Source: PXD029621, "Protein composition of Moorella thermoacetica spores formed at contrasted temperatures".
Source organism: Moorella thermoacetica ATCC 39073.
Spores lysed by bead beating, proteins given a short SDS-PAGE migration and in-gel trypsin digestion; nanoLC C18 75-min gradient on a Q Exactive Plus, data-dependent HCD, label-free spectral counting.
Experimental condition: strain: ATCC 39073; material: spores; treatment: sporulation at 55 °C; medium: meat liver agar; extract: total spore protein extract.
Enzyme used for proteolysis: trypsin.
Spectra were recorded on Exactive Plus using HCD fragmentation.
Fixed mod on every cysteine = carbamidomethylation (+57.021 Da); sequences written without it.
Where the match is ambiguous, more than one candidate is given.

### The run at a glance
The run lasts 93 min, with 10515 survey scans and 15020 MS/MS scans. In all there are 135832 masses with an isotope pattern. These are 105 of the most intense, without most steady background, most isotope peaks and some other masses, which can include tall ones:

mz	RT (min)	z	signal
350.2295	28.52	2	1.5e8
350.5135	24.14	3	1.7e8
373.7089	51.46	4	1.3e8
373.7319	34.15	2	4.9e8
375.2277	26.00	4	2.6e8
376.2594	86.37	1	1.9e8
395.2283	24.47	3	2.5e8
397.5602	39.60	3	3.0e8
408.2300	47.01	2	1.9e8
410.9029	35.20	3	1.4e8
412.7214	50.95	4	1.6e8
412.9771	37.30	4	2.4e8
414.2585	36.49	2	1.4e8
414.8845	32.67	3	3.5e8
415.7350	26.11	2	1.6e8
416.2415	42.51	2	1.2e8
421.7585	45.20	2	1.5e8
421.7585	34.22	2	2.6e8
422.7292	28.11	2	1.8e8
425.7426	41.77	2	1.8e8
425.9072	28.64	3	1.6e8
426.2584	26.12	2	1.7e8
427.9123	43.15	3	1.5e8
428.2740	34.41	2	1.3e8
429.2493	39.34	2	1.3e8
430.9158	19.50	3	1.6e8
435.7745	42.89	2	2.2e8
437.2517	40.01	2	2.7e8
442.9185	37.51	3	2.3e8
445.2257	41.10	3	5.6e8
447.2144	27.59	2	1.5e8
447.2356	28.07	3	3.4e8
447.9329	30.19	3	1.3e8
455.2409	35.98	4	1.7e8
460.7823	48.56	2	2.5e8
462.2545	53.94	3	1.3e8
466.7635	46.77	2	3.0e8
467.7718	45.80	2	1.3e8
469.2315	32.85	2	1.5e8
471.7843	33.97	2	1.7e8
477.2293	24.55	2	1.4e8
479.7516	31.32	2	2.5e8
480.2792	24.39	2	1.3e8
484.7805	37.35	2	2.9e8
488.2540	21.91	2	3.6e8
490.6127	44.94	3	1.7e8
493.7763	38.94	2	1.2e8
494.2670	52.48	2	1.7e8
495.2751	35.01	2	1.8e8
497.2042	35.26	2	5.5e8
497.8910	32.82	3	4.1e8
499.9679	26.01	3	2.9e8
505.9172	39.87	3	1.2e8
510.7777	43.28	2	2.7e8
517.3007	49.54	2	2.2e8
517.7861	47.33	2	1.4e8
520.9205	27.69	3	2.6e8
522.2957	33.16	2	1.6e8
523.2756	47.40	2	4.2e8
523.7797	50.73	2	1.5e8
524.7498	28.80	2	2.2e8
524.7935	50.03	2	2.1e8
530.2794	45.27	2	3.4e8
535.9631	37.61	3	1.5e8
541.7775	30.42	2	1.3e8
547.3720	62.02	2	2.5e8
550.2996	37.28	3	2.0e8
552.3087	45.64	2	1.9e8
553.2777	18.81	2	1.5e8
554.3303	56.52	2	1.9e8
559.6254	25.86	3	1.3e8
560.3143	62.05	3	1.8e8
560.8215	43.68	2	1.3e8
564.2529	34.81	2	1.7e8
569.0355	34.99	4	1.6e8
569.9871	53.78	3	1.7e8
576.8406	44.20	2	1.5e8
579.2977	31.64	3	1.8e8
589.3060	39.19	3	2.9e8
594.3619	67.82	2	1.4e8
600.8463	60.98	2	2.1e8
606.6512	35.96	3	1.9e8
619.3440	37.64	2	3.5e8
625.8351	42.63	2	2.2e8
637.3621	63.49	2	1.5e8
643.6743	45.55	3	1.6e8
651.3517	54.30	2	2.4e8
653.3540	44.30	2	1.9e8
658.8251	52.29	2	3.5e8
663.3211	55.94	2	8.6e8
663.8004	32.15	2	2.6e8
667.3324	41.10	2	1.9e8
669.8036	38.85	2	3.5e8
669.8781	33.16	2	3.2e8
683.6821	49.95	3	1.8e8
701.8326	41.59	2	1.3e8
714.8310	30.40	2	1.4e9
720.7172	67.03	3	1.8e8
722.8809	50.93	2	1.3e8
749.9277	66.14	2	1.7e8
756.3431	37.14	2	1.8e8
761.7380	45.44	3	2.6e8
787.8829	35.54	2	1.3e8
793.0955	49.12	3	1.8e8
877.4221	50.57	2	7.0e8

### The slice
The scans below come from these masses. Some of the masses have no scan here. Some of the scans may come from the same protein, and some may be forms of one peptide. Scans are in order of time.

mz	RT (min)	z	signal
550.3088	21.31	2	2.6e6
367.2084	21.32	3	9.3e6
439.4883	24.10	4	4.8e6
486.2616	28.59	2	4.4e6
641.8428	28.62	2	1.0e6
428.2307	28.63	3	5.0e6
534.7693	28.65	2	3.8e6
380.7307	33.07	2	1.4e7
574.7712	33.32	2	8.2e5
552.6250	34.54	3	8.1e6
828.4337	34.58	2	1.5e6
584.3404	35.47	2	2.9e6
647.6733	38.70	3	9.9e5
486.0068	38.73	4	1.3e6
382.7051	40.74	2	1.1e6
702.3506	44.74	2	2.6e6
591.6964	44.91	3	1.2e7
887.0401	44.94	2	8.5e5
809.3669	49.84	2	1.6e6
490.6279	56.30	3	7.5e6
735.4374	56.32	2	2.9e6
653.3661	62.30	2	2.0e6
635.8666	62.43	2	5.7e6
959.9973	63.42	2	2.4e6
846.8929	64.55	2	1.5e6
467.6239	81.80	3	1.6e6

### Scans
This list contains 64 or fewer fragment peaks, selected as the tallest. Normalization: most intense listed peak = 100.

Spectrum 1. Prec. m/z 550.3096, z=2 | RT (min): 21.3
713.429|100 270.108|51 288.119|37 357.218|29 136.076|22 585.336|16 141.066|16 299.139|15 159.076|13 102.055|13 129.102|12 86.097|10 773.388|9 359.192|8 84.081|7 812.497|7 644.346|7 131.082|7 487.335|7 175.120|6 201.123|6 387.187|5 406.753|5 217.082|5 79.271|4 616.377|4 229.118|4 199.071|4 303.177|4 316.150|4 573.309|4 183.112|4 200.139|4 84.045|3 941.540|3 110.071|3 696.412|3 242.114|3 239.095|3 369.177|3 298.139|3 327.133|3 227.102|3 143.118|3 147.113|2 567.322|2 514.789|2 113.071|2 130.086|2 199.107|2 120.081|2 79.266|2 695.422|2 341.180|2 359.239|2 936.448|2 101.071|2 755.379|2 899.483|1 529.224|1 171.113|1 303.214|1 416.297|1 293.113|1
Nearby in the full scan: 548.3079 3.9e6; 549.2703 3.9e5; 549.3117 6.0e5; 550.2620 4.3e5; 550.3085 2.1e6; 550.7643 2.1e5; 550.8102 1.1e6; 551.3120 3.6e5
First choice: ASEVPEAIRK
Assignment confidence: almost certain, 99%
Runners-up: none close
From: Small ribosomal subunit protein uS5 (rpsE, Q2RFR4)
Matched peaks: imm. E-H2O (84.05), imm. K-NH3 (84.08), imm. L/I (86.10), imm. E (102.06), y1-H2O (129.10), y1-NH3 (130.09), a2 (131.08), b2-H2O (141.07), y1 (147.11), b2 (159.08), internal-SE-H2O (199.07), internal-PE-CO (199.11), internal-EV-CO (201.12), internal-SE (217.08), internal-PE (227.10), internal-EV (229.12), b3-H2O (270.11), b3 (288.12), internal-PEA (298.14), y2 (303.21), internal-SEV (316.15), y6^2+ (357.22), a4 (359.19), b4-H2O (369.18), b4 (387.19), y7^2+ (406.75), y3 (416.30), y4 (487.34), y9^2+ (514.79), internal-PEAIR (567.32), y5 (616.38), y6-H2O (695.42), y6 (713.43), y7 (812.50), y8 (941.54)
Another precursor seems to contribute: YYEAGQVNR, charge 2, m/z 550.26; its peaks: y1 (175.12), b2 (327.13), y5 (573.31), y6 (644.35), y7 (773.39), y8 (936.45)

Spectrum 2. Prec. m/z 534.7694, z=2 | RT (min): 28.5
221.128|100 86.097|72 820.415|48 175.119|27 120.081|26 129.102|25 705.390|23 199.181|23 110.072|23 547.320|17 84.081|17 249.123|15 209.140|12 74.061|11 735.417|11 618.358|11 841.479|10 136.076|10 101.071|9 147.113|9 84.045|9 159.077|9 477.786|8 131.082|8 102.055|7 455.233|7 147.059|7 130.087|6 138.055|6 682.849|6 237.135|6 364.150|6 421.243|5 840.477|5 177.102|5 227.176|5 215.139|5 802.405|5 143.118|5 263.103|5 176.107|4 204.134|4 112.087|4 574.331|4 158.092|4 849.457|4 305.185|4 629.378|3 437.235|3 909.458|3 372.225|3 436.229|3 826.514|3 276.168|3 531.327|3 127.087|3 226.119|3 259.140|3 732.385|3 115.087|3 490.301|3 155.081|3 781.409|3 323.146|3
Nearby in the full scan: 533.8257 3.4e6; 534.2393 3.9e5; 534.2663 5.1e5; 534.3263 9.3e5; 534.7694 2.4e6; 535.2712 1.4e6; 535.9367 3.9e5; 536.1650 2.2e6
First choice: TFDSAGTITR
Assignment confidence: almost certain, 99%
Runners-up: none close
From: PRC-barrel domain-containing protein (Moth_0077, Q2RMC3)
Matched peaks: a1 (74.06), imm. L/I (86.10), imm. R-NH3 (112.09), imm. F (120.08), internal-SA-CO (131.08), y1-NH3 (158.09), internal-SA (159.08), y1 (175.12), internal-TI (215.14), a2 (221.13), b2 (249.12), y2-NH3 (259.14), internal-FD (263.10), y2 (276.17), b3 (364.15), y3-NH3 (372.23), y4 (490.30), y5 (547.32), y6 (618.36), y7 (705.39), y8-H2O (802.41), y8 (820.42)

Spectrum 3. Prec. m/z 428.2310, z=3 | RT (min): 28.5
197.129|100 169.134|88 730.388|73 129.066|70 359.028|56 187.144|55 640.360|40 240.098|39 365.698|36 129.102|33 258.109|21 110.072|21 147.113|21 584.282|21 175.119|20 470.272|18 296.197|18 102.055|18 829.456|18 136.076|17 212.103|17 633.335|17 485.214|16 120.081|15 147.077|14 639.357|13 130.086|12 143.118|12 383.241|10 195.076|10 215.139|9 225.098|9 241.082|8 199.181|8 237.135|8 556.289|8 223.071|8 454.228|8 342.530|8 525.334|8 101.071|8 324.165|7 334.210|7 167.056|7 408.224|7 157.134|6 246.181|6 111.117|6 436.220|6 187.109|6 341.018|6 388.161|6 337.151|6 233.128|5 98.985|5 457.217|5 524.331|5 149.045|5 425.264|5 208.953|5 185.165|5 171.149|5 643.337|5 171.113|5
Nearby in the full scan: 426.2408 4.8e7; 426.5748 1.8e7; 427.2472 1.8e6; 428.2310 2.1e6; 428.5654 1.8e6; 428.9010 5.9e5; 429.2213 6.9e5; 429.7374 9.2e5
First choice: EQPVVPYSHVK
Assignment confidence: almost certain, 99%
Runners-up: none close
From: PRC-barrel domain-containing protein (Moth_0077, Q2RMC3)
Matched peaks: imm. Q (101.07), a1 (102.06), imm. H (110.07), y1-H2O (129.10), y1-NH3 (130.09), imm. Y (136.08), y1 (147.11), b2-H2O (240.10), b2-NH3 (241.08), y2 (246.18), b2 (258.11), internal-PVV (296.20), internal-SHV (324.17), b3-H2O (337.15), y9^3+ (342.53), y6^2+ (365.70), y3 (383.24), internal-YSH (388.16), b4-H2O (436.22), b4 (454.23), y4 (470.27), internal-PYSH (485.21), internal-PYSHV (584.28), y5 (633.34), y6 (730.39), y7 (829.46)

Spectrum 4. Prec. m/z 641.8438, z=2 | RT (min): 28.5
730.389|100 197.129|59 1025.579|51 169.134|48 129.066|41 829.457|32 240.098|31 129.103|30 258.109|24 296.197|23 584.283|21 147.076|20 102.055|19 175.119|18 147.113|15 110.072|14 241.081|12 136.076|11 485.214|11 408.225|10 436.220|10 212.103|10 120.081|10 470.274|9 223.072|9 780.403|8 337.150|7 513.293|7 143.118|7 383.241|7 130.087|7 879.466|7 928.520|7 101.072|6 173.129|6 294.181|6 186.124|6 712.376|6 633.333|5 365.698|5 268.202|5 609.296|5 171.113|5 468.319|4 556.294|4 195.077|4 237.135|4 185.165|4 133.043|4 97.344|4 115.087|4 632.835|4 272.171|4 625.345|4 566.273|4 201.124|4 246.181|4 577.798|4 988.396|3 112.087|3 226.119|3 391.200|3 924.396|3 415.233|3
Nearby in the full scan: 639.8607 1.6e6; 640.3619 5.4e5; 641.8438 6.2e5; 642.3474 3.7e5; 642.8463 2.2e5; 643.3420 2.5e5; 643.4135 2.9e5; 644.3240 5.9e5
Same neutral mass as scan 3, in a different charge state and at about the same time. Shared peaks include that scan's y1, y2, y3, y4, y5, y6, y6^2+ and y7.
First choice: EQPVVPYSHVK
Assignment confidence: almost certain, 99%
Runners-up: none close
From: PRC-barrel domain-containing protein (Moth_0077, Q2RMC3)
Matched peaks: imm. Q (101.07), a1 (102.06), imm. H (110.07), y1-H2O (129.10), y1-NH3 (130.09), imm. Y (136.08), y1 (147.11), internal-PV-CO (169.13), internal-PV (197.13), internal-QP (226.12), internal-HV (237.14), b2-H2O (240.10), b2-NH3 (241.08), y2 (246.18), b2 (258.11), internal-PVV (296.20), b3-H2O (337.15), y6^2+ (365.70), y3 (383.24), y7^2+ (415.23), b4-H2O (436.22), y4 (470.27), internal-PYSH (485.21), y9^2+ (513.29), internal-PYSHV (584.28), prec-H2O^2+ (632.84), y5 (633.33), y6-H2O (712.38), y6 (730.39), y7 (829.46), y8 (928.52), y9 (1025.58)

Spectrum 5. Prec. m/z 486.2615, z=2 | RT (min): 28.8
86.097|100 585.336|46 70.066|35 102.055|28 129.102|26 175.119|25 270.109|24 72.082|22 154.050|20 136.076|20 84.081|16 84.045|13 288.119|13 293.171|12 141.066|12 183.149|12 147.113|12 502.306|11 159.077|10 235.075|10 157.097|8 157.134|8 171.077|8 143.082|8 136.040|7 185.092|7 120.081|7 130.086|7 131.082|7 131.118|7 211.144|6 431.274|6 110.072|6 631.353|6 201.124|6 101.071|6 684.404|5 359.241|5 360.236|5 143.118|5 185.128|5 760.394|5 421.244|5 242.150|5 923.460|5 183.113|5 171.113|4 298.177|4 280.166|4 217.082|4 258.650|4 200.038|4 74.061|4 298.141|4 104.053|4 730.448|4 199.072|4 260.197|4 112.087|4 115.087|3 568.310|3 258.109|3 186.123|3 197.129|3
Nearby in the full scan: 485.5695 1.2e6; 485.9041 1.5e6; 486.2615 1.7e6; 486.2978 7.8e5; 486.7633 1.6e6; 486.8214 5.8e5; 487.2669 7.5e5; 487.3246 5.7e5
Relative to scan 1, this peptide measures about 128.10 Da lighter. Recurring here: scan 1's b2 and b3. Moved by the same mass, divided by the ion's charge: scan 1's y2 to 175.12 (y1 here), y4 to 359.24 (y3 here), y6 to 585.34 (y5 here), y6^2+ to 293.17 (y5^2+ here), y7 to 684.40 (y6 here).
First choice: ASEVPEAIR
Assignment confidence: almost certain, 99%
Runners-up: none close
From: Small ribosomal subunit protein uS5 (rpsE, Q2RFR4)
Matched peaks: imm. P (70.07), imm. V (72.08), imm. E-H2O (84.05), imm. L/I (86.10), imm. E (102.06), imm. R-NH3 (112.09), a2 (131.08), b2-H2O (141.07), internal-AI-CO (157.13), b2 (159.08), y1 (175.12), internal-AI (185.13), internal-VP (197.13), internal-SE-H2O (199.07), internal-SE (217.08), b3-H2O (270.11), b3 (288.12), y5^2+ (293.17), internal-PEA (298.14), y3 (359.24), y5-NH3 (568.31), y5 (585.34), y6 (684.40)

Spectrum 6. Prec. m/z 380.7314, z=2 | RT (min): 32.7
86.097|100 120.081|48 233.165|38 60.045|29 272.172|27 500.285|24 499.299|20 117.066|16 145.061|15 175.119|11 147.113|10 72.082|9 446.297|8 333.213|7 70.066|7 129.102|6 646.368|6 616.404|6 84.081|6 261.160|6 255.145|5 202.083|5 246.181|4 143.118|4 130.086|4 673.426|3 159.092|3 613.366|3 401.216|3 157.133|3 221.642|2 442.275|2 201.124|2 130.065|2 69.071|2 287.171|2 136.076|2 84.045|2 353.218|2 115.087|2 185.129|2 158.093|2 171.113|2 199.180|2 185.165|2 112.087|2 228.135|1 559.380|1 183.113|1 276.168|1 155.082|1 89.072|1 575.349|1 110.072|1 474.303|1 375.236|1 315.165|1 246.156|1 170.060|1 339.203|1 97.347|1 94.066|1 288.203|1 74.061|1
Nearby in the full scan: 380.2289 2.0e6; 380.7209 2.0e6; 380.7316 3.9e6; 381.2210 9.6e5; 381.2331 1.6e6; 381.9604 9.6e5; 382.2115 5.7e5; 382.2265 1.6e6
First choice: SGGLLSVK
Assignment confidence: almost certain, 99%
Runners-up: none close
From: PRC-barrel domain-containing protein (Moth_0077, Q2RMC3)
Matched peaks: a1 (60.05), imm. V (72.08), imm. K-NH3 (84.08), imm. L/I (86.10), a2 (117.07), y1-H2O (129.10), y1-NH3 (130.09), internal-GL-CO (143.12), b2 (145.06), y1 (147.11), internal-GL (171.11), internal-LS-H2O (183.11), internal-LS (201.12), b3 (202.08), internal-GGL (228.14), y2 (246.18), a4 (287.17), b4 (315.17), y3 (333.21), y4 (446.30), y5 (559.38), y6 (616.40), y7 (673.43)

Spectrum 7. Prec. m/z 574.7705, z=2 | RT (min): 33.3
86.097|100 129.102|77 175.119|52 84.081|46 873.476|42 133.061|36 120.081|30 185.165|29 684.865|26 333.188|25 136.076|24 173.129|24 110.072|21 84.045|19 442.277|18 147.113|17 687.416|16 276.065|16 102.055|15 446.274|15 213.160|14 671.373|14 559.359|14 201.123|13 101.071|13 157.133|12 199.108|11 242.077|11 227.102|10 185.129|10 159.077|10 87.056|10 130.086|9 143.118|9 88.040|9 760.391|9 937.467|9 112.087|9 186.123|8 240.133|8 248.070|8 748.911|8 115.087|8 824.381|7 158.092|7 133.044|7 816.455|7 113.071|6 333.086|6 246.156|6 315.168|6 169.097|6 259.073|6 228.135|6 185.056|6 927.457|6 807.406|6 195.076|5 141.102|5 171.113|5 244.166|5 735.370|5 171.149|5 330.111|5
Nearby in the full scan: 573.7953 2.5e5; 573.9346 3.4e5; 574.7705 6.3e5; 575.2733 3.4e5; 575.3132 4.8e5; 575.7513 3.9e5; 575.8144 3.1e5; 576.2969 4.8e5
First choice: DCGEQLISAR
Assignment confidence: almost certain, 99%
Runners-up: none close
From: YgiT-type zinc finger domain-containing protein (Moth_1570, Q2RI62)
Matched peaks: imm. E-H2O (84.05), imm. L/I (86.10), a1 (88.04), imm. Q (101.07), imm. E (102.06), imm. R-NH3 (112.09), imm. C(cam) (133.04), y1-NH3 (158.09), y1 (175.12), y2 (246.16), a2 (248.07), b2 (276.07), b3 (333.09), y3 (333.19), y4 (446.27), y5 (559.36), y6 (687.42), y7 (816.46), y8 (873.48)

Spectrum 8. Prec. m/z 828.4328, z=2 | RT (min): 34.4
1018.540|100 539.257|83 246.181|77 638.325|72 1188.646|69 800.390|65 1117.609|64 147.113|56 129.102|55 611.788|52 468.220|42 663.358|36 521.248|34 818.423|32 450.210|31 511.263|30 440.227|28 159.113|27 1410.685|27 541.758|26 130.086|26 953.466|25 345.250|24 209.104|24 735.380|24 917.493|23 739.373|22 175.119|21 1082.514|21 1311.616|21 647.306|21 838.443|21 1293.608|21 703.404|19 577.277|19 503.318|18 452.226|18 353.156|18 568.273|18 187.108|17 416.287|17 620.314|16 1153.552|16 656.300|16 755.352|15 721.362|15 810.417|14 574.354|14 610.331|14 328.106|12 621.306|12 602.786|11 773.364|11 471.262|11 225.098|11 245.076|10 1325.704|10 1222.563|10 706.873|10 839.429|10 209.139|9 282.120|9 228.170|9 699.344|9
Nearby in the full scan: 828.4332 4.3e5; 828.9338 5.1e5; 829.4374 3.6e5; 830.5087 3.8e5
First choice: SVGSHAVTVDEASAVVK
Assignment confidence: almost certain, 99%
Runners-up: none close
From: PRC-barrel domain-containing protein (Moth_0077, Q2RMC3)
Matched peaks: y1-H2O (129.10), y1-NH3 (130.09), y1 (147.11), a2 (159.11), b2 (187.11), internal-HA (209.10), internal-SH (225.10), y2-H2O (228.17), internal-DE (245.08), y2 (246.18), internal-GSH (282.12), y3 (345.25), internal-GSHA (353.16), y4 (416.29), a5 (440.23), b5-H2O (450.21), b5 (468.22), y5 (503.32), a6 (511.26), b6-H2O (521.25), b6 (539.26), b11^2+ (541.76), b12-H2O^2+ (568.27), y6 (574.35), b12^2+ (577.28), a7 (610.33), b13-H2O^2+ (611.79), b7-H2O (620.31), b7 (638.33), b14-H2O^2+ (647.31), y13^2+ (663.36), y7 (703.40), y14^2+ (706.87), b8-H2O (721.36), y15^2+ (735.38), b8 (739.37), y8 (818.42), b9 (838.44), y9 (917.49), b10 (953.47), y10 (1018.54), b11 (1082.51), y11 (1117.61), b12 (1153.55), y12 (1188.65), b13-H2O (1222.56), b14-H2O (1293.61), b14 (1311.62), y13 (1325.70), b15 (1410.69)

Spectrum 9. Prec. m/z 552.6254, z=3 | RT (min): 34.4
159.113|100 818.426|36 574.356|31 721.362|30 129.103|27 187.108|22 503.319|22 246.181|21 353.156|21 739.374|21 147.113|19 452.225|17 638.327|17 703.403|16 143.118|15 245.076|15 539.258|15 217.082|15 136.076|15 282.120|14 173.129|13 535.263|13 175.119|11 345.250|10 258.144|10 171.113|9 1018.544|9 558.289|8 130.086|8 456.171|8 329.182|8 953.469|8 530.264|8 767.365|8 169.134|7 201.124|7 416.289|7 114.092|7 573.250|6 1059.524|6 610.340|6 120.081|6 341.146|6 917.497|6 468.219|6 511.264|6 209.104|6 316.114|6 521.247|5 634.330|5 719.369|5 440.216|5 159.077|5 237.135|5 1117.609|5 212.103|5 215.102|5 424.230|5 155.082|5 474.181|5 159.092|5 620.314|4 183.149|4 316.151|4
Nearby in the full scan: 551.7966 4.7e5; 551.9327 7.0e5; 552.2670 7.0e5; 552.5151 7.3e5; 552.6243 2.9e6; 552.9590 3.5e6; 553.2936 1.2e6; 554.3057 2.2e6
Same neutral mass as scan 8, in a different charge state and at about the same time. Shared peaks include that scan's y4, y5, y6, y7, y8, y9, y10 and y11.
First choice: SVGSHAVTVDEASAVVK
Assignment confidence: almost certain, 99%
Runners-up: none close
From: PRC-barrel domain-containing protein (Moth_0077, Q2RMC3)
Matched peaks: y1-H2O (129.10), y1-NH3 (130.09), internal-AV-CO (143.12), y1 (147.11), internal-AS (159.08), a2 (159.11), internal-AV (171.11), y3^2+ (173.13), b2 (187.11), internal-VT (201.12), internal-HA (209.10), internal-VD (215.10), internal-DE-CO (217.08), internal-DE (245.08), y2 (246.18), internal-SAV (258.14), internal-GSH (282.12), internal-DEA (316.11), internal-TVD (316.15), internal-ASAV (329.18), y3 (345.25), internal-GSHA (353.16), y4 (416.29), b5 (468.22), y5 (503.32), a6 (511.26), b6-H2O (521.25), b6 (539.26), y6 (574.36), b7-H2O (620.31), b7 (638.33), y7 (703.40), b8-H2O (721.36), b8 (739.37), y8 (818.43), y9 (917.50), b10 (953.47), y10 (1018.54), y11 (1117.61)

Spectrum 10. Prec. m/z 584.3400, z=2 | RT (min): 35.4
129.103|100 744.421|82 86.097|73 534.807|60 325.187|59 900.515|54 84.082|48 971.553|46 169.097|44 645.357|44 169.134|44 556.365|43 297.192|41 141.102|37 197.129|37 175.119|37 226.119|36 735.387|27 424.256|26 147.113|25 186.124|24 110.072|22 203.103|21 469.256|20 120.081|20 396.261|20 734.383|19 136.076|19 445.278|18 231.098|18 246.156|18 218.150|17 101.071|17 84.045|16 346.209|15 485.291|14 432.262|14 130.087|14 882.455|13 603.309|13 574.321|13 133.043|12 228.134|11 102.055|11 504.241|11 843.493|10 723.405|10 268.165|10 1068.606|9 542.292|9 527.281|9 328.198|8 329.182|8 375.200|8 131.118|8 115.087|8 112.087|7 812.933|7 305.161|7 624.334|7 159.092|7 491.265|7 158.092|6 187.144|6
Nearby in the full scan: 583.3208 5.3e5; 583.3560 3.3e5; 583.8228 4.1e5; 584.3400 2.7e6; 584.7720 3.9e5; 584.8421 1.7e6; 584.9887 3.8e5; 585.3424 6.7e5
First choice: VPAGVVAEVQAK
Assignment confidence: almost certain, 99%
Runners-up: none close
From: Transcriptional modulator of MazE/toxin, MazF (Moth_1021, Q2RJQ4)
Matched peaks: imm. E-H2O (84.05), imm. K-NH3 (84.08), imm. Q (101.07), imm. E (102.06), y1-H2O (129.10), y1-NH3 (130.09), y1 (147.11), a2 (169.13), b2 (197.13), y2 (218.15), internal-PAG (226.12), internal-AGV (228.13), b3 (268.17), a4 (297.19), b4 (325.19), y3-H2O (328.20), y3-NH3 (329.18), y3 (346.21), a5 (396.26), b5 (424.26), y4 (445.28), y11^2+ (534.81), y5 (574.32), y6 (645.36), b8 (723.41), y7 (744.42), y8 (843.49), y9 (900.52), y10 (971.55), y11 (1068.61)

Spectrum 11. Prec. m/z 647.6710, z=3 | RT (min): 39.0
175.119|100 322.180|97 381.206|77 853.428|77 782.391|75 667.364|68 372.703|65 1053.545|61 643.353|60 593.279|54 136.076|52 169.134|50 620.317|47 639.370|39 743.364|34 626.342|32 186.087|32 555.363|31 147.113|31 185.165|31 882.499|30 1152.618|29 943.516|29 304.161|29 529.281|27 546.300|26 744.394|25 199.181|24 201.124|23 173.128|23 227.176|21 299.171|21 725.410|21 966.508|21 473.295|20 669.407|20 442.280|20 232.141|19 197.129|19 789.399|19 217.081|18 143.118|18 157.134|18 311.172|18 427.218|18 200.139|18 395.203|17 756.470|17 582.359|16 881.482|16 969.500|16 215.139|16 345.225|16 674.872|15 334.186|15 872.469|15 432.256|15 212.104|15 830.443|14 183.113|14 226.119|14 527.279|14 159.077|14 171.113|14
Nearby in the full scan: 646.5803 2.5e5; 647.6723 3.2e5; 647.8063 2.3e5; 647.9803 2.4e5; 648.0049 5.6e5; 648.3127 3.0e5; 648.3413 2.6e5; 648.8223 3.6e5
First choice: KLM[Oxidation]GM[Oxidation]PVVSLADGHQLGR
Assignment confidence: almost certain, 99%
Runners-up: none close
From: PRC-barrel domain-containing protein (Moth_0077, Q2RMC3)
Matched peaks: y1 (175.12), y2 (232.14), internal-QLG (299.17), y6^2+ (334.19), y3 (345.23), b7^2+ (395.20), y8^2+ (427.22), y10^2+ (527.28), b5-CH4SO (529.28), b5 (593.28), y12^2+ (626.34), y6 (667.36), y13^2+ (674.87), y7 (782.39), b7 (789.40), y8 (853.43), y9 (966.51), y10 (1053.55), y11 (1152.62)

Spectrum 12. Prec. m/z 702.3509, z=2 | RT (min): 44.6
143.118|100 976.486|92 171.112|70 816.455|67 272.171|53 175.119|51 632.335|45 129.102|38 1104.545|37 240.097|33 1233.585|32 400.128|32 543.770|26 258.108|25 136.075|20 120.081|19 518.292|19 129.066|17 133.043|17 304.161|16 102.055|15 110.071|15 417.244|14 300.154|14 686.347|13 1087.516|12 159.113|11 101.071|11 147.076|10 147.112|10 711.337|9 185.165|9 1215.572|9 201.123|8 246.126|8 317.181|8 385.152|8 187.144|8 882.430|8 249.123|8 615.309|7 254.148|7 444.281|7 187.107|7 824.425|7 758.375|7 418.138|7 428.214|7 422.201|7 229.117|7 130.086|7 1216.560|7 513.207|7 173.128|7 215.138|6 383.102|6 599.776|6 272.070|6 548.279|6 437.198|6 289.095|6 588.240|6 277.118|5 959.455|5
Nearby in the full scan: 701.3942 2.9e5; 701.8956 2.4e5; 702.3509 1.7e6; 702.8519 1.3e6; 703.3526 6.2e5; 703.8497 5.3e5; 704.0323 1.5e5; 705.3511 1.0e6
First choice: AVEQCIANTLER
Assignment confidence: almost certain, 99%
Runners-up: none close
From: N(6)-L-threonylcarbamoyladenine synthase (Moth_1520, Q2RIB0)
Matched peaks: imm. Q (101.07), imm. E (102.06), imm. C(cam) (133.04), a2 (143.12), b2 (171.11), y1 (175.12), internal-TL-CO (187.14), internal-VE-CO (201.12), internal-TL (215.14), internal-VE (229.12), internal-EQ-H2O (240.10), internal-EQ (258.11), internal-QC (289.10), b3 (300.15), y2 (304.16), internal-EQC-H2O (400.13), y3 (417.24), internal-EQC (418.14), b4 (428.21), y4 (518.29), y9-H2O^2+ (543.77), b5 (588.24), y5-NH3 (615.31), y5 (632.34), y6-NH3 (686.35), y7 (816.46), y8-NH3 (959.46), y8 (976.49), y9-NH3 (1087.52), y9 (1104.55), y10-H2O (1215.57), y10-NH3 (1216.56), y10 (1233.59)

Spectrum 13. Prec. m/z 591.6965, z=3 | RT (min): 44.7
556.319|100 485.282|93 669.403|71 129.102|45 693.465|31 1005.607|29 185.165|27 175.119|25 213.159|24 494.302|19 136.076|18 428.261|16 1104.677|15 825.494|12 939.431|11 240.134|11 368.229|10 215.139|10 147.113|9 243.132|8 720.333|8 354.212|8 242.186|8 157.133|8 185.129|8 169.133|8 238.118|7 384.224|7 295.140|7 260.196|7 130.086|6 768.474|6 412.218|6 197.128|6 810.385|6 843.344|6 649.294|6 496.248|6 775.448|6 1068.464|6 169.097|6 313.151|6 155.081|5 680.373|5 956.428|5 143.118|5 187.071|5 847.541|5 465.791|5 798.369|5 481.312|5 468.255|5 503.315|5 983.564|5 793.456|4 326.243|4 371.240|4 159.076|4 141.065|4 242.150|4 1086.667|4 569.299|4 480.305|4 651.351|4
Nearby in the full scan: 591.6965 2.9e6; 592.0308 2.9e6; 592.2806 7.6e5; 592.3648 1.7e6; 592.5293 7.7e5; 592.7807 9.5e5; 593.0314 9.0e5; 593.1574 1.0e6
First choice: VLLKPAAPGTGVIAGGPVR
Assignment confidence: almost certain, 99%
Runners-up: none close
From: Small ribosomal subunit protein uS5 (rpsE, Q2RFR4)
Matched peaks: internal-GT-H2O (141.07), internal-PG (155.08), internal-IA-CO (157.13), internal-GT (159.08), internal-PA (169.10), internal-PV-CO (169.13), y1 (175.12), internal-IA (185.13), a2 (185.17), internal-PV (197.13), b2 (213.16), internal-PAA (240.13), internal-IAG (242.15), internal-LK (242.19), internal-PGTG (313.15), b3 (326.24), y3-NH3 (354.21), internal-KPAA (368.23), y3 (371.24), internal-PGTGV (412.22), y4 (428.26), b10-H2O^2+ (465.79), y5-NH3 (468.26), y5 (485.28), b11-H2O^2+ (494.30), y6 (556.32), y7 (669.40), b7 (693.47), y8 (768.47), y9 (825.49), b9 (847.54), y11 (983.56), b11 (1005.61), b12-H2O (1086.67), b12 (1104.68)

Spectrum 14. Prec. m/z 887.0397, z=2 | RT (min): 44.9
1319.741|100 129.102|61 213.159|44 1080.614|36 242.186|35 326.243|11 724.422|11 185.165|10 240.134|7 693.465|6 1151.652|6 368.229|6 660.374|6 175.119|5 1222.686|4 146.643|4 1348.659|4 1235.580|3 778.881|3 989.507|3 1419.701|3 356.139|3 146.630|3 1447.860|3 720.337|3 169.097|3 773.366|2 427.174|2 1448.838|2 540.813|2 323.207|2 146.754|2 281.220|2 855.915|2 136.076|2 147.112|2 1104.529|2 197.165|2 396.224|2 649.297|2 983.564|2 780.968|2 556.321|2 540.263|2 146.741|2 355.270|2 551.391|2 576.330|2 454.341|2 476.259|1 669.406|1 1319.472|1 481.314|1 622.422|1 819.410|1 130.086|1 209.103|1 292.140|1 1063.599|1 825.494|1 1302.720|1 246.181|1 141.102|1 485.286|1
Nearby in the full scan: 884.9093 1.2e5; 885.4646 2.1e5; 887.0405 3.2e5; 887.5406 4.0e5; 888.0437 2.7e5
The same neutral mass as scan 13, in a different charge state and at about the same time. Shared peaks include scan 13's b3, b7, y1, y5, y6, y7, y9 and y11.
First choice: VLLKPAAPGTGVIAGGPVR
Assignment confidence: almost certain, 99%
Runners-up: none close
From: Small ribosomal subunit protein uS5 (rpsE, Q2RFR4)
Matched peaks: internal-PA-CO (141.10), internal-PA (169.10), y1 (175.12), a2 (185.17), b2 (213.16), internal-PAA (240.13), internal-LK (242.19), b3 (326.24), internal-LLK (355.27), internal-KPAA (368.23), b4 (454.34), y5 (485.29), y12^2+ (540.81), b5 (551.39), y6 (556.32), y13^2+ (576.33), b6 (622.42), y15^2+ (660.37), y7 (669.41), b7 (693.47), y16^2+ (724.42), y17^2+ (780.97), y9 (825.49), y11 (983.56), y12 (1080.61), y13 (1151.65), y14 (1222.69), y15-NH3 (1302.72), y15 (1319.74)

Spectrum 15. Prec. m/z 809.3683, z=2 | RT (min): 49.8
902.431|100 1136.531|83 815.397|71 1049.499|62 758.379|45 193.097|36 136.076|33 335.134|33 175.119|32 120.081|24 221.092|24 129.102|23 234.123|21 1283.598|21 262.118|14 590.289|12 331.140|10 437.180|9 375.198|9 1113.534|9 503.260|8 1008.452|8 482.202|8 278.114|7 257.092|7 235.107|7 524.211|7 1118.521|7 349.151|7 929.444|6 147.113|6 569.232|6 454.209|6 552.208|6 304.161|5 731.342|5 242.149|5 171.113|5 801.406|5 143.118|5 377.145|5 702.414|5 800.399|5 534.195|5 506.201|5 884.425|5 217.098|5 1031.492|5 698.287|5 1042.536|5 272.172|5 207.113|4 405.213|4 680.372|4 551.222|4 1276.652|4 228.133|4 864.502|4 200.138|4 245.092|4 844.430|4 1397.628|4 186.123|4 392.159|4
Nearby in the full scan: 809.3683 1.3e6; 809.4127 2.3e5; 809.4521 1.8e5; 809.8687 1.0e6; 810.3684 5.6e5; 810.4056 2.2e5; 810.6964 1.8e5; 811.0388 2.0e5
First choice: GYNFSFSGPASQAER
Assignment confidence: almost certain, 99%
Runners-up: none close
From: N(6)-L-threonylcarbamoyladenine synthase (Moth_1520, Q2RIB0)
Matched peaks: imm. F (120.08), imm. Y (136.08), y1 (175.12), a2 (193.10), internal-FS-CO (207.11), internal-FS-H2O (217.10), b2 (221.09), internal-NF-CO (234.12), internal-FS (235.11), internal-NF (262.12), internal-YN (278.11), y2 (304.16), internal-NFS-H2O (331.14), b3 (335.13), internal-NFS (349.15), y3 (375.20), a4 (454.21), b4 (482.20), y4 (503.26), b5-H2O (551.22), b5-NH3 (552.21), b5 (569.23), y5 (590.29), b6-H2O (698.29), y7 (758.38), y8 (815.40), y9-H2O (884.43), y9 (902.43), y10-H2O (1031.49), y10 (1049.50), y11-H2O (1118.52), y11 (1136.53), y12 (1283.60)

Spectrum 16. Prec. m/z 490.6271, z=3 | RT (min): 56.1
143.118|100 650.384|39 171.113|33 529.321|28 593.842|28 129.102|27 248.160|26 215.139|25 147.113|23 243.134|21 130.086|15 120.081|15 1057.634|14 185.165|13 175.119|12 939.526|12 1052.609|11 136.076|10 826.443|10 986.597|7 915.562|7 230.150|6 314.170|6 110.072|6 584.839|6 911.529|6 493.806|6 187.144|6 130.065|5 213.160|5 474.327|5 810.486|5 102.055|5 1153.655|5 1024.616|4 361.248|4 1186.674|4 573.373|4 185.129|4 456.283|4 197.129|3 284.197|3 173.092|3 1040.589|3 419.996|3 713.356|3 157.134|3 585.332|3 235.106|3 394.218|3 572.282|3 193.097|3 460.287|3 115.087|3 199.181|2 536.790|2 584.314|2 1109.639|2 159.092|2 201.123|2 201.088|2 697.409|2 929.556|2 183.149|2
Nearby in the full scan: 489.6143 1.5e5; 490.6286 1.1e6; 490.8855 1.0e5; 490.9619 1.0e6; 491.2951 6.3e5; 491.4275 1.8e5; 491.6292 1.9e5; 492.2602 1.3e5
First choice: AVLEAAGIRDILTK
Assignment confidence: almost certain, 99%
Runners-up: none close
From: Small ribosomal subunit protein uS5 (rpsE, Q2RFR4)
Matched peaks: imm. E (102.06), y1-H2O (129.10), y1-NH3 (130.09), a2 (143.12), y1 (147.11), b2 (171.11), internal-EA-CO (173.09), internal-VL-CO (185.17), internal-LT-CO (187.14), internal-LT-H2O (197.13), internal-EA (201.09), internal-VL (213.16), internal-LT (215.14), y2-H2O (230.15), internal-LE (243.13), y2 (248.16), b3 (284.20), internal-LEA (314.17), y3 (361.25), y4 (474.33), y9^2+ (493.81), y10^2+ (529.32), y11-H2O^2+ (584.84), y11-NH3^2+ (585.33), y11^2+ (593.84), y12^2+ (650.38), y8 (915.56), y9 (986.60), y10 (1057.63), b11 (1109.64), y11 (1186.67)

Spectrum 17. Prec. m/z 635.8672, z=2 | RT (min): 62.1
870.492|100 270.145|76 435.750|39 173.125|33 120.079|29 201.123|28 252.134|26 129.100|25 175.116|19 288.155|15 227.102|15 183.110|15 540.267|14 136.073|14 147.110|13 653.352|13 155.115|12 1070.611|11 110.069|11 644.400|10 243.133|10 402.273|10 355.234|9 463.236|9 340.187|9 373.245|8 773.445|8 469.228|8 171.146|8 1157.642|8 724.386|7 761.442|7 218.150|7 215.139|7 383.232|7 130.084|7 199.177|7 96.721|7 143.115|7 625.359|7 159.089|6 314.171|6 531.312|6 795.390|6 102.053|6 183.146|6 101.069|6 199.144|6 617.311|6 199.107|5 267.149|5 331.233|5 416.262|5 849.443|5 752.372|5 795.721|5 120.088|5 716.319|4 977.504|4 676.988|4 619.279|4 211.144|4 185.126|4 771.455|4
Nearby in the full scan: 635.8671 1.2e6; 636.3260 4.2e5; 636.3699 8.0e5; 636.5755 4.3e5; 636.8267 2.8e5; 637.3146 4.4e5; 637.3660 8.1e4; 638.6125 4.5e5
First choice: LSSLPELEALAK
Assignment confidence: almost certain, 99%
Runners-up: none close
From: PRC-barrel domain-containing protein (Moth_0077, Q2RMC3)
Matched peaks: y1-NH3 (130.08), y1 (147.11), a2 (173.13), b2-H2O (183.11), internal-PE-CO (199.11), b2 (201.12), internal-LP (211.14), internal-EL-CO (215.14), y2 (218.15), internal-PE (227.10), internal-EL (243.13), b3-H2O (270.15), b3 (288.16), internal-LEA (314.17), y3 (331.23), internal-LPE (340.19), b4-H2O (383.23), y4 (402.27), y8^2+ (435.75), internal-PELE (469.23), y5 (531.31), internal-PELEA (540.27), y6 (644.40), internal-PELEAL (653.35), y7 (773.45), y8 (870.49), y10 (1070.61), y11 (1157.64)

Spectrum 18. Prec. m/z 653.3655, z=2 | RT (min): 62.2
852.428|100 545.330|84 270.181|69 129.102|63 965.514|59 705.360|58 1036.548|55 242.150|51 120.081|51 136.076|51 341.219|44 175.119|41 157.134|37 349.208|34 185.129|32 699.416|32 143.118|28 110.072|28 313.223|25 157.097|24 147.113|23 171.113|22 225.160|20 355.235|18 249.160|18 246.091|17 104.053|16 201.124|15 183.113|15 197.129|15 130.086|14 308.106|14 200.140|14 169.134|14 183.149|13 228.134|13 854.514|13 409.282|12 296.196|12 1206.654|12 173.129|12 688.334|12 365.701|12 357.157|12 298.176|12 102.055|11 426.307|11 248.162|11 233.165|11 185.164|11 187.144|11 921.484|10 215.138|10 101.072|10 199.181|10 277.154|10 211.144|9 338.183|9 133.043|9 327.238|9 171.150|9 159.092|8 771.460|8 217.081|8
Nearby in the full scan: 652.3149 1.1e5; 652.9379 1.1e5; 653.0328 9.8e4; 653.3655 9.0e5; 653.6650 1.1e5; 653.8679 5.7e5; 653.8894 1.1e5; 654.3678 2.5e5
First choice: VGLALFCPVTTK
Assignment confidence: almost certain, 99%
Runners-up: none close
From: Transcriptional modulator of MazE/toxin, MazF (Moth_1021, Q2RJQ4)
Matched peaks: imm. F (120.08), a2 (129.10), y1-NH3 (130.09), imm. C(cam) (133.04), internal-GL-CO (143.12), y1 (147.11), b2 (157.10), internal-LA-CO (157.13), internal-PV-CO (169.13), internal-GL (171.11), internal-VT-CO (173.13), internal-VT-H2O (183.11), internal-LA (185.13), internal-PV (197.13), internal-VT (201.12), internal-GLA (242.15), y2 (248.16), b3 (270.18), internal-PVT (298.18), internal-FC (308.11), a4 (313.22), b4 (341.22), y3 (349.21), internal-GLAL (355.24), internal-CPV (357.16), y5 (545.33), y6-NH3 (688.33), y6 (705.36), y7 (852.43), y8 (965.51), y9 (1036.55), y11 (1206.65)

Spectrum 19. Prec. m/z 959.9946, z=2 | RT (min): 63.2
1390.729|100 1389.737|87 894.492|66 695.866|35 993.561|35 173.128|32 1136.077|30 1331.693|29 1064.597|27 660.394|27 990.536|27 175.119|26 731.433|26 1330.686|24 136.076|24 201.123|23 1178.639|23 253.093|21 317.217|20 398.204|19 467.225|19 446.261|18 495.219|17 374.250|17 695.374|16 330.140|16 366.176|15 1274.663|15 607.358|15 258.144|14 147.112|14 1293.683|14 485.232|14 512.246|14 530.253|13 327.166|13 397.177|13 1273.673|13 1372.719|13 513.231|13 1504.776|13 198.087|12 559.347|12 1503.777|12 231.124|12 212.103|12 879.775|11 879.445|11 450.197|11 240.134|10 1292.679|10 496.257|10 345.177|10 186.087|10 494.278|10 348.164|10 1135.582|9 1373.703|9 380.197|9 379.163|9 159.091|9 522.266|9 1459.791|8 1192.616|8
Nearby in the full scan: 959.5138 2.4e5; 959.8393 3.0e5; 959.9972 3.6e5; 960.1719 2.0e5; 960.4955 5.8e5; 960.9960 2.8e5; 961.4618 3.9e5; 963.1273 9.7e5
First choice: SLGSANPNNAVYATIEGLK
Assignment confidence: almost certain, 99%
Runners-up: none close
From: Small ribosomal subunit protein uS5 (rpsE, Q2RFR4)
Matched peaks: imm. Y (136.08), y1 (147.11), a2 (173.13), internal-AN (186.09), b2 (201.12), internal-NP (212.10), b3-H2O (240.13), b3 (258.14), y3 (317.22), b4-H2O (327.17), internal-GSAN (330.14), b4 (345.18), b5-H2O (398.20), y4 (446.26), b6-H2O (512.25), b6-NH3 (513.23), b6 (530.25), y5 (559.35), y6 (660.39), y13^2+ (695.37), y7 (731.43), y8 (894.49), y9 (993.56), y10 (1064.60), y11 (1178.64), y12-H2O (1274.66), y12 (1292.68), y12 M+1 (1293.68), y13-NH3 (1372.72), y13 (1389.74), y13 M+1 (1390.73), y14 (1503.78), y14 M+1 (1504.78)

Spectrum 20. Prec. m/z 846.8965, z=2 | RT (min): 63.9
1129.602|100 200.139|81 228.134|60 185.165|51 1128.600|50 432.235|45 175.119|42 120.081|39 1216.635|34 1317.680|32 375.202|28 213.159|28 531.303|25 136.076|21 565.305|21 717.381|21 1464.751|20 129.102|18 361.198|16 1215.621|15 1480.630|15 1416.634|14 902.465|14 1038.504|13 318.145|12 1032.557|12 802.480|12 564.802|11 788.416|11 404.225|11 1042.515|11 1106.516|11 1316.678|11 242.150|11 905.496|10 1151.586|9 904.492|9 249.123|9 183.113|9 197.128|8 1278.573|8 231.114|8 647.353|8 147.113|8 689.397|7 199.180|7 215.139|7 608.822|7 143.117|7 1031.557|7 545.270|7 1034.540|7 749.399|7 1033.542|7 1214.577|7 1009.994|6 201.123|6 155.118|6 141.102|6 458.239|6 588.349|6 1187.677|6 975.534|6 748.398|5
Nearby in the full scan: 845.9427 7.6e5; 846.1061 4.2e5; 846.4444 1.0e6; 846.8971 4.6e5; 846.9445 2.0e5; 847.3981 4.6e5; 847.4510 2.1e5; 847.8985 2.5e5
First choice: not identified
Several fragments fit a peptide of similar m/z: NIFTSPGGDLTAITGAR, charge 2, m/z 845.94; its peaks: y1 (175.12), b2 (228.13), b3 (375.20), y4 (404.23), y6 (588.35), y7 (689.40), y8 (802.48), y12 (1128.60), y14 (1316.68)

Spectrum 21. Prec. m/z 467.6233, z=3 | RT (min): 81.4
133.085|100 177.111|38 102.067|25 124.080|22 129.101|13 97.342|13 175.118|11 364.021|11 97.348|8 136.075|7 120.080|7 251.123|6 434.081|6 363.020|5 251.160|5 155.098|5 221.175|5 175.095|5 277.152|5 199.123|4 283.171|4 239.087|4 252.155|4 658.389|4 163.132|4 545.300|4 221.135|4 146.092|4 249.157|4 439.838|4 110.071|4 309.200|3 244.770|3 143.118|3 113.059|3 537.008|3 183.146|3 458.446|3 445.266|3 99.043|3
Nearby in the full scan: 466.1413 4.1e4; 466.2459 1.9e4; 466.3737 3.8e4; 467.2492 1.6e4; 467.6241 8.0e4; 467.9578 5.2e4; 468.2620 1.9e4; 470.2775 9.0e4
First choice: no confident match

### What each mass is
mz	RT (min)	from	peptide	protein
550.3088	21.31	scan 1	ASEVPEAIRK	rpsE
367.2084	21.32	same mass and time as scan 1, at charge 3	ASEVPEAIRK	rpsE
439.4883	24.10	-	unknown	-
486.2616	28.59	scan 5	ASEVPEAIR	rpsE
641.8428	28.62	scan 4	EQPVVPYSHVK	PRC-barrel domain-containing protein (Q2RMC3)
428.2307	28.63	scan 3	EQPVVPYSHVK	PRC-barrel domain-containing protein (Q2RMC3)
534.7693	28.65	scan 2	TFDSAGTITR	PRC-barrel domain-containing protein (Q2RMC3)
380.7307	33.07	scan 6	SGGLLSVK	PRC-barrel domain-containing protein (Q2RMC3)
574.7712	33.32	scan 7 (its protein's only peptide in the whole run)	DCGEQLISAR	YgiT-type zinc finger domain-containing protein (Q2RI62) (rests on one peptide)
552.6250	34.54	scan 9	SVGSHAVTVDEASAVVK	PRC-barrel domain-containing protein (Q2RMC3)
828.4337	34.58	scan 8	SVGSHAVTVDEASAVVK	PRC-barrel domain-containing protein (Q2RMC3)
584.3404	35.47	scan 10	VPAGVVAEVQAK	Transcriptional modulator of MazE/toxin, MazF (Q2RJQ4)
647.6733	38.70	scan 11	KLM[Oxidation]GM[Oxidation]PVVSLADGHQLGR	PRC-barrel domain-containing protein (Q2RMC3)
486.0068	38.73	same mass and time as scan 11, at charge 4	KLM[Oxidation]GM[Oxidation]PVVSLADGHQLGR	PRC-barrel domain-containing protein (Q2RMC3)
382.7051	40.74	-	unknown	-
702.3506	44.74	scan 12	AVEQCIANTLER	N(6)-L-threonylcarbamoyladenine synthase (Q2RIB0)
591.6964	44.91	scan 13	VLLKPAAPGTGVIAGGPVR	rpsE
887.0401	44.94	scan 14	VLLKPAAPGTGVIAGGPVR	rpsE
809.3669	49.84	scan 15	GYNFSFSGPASQAER	N(6)-L-threonylcarbamoyladenine synthase (Q2RIB0)
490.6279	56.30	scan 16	AVLEAAGIRDILTK	rpsE
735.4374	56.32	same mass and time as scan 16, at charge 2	AVLEAAGIRDILTK	rpsE
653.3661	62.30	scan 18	VGLALFCPVTTK	Transcriptional modulator of MazE/toxin, MazF (Q2RJQ4)
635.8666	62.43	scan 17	LSSLPELEALAK	PRC-barrel domain-containing protein (Q2RMC3)
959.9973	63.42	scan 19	SLGSANPNNAVYATIEGLK	rpsE
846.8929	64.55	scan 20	unknown	-
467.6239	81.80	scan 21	unknown	-

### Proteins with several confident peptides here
- Scans 1, 5, 13, 14, 16 and 19: 5 peptides of Small ribosomal subunit protein uS5 (rpsE, Q2RFR4). These scans cover residues 53-62 and 94-145 of its 166 residues.
- Scans 2, 3, 4, 6, 8, 9, 11 and 17: 6 peptides of PRC-barrel domain-containing protein (Moth_0077, Q2RMC3). These scans cover residues 7-24, 50-89, 164-171 and 182-191 of its 220 residues.
- Scans 10 and 18: 2 peptides of Transcriptional modulator of MazE/toxin, MazF (Moth_1021, Q2RJQ4). These scans cover residues 46-57 and 98-109 of its 115 residues.
- Scans 12 and 15: 2 peptides of N(6)-L-threonylcarbamoyladenine synthase (Moth_1520, Q2RIB0). These scans cover residues 211-225 and 239-250 of its 321 residues.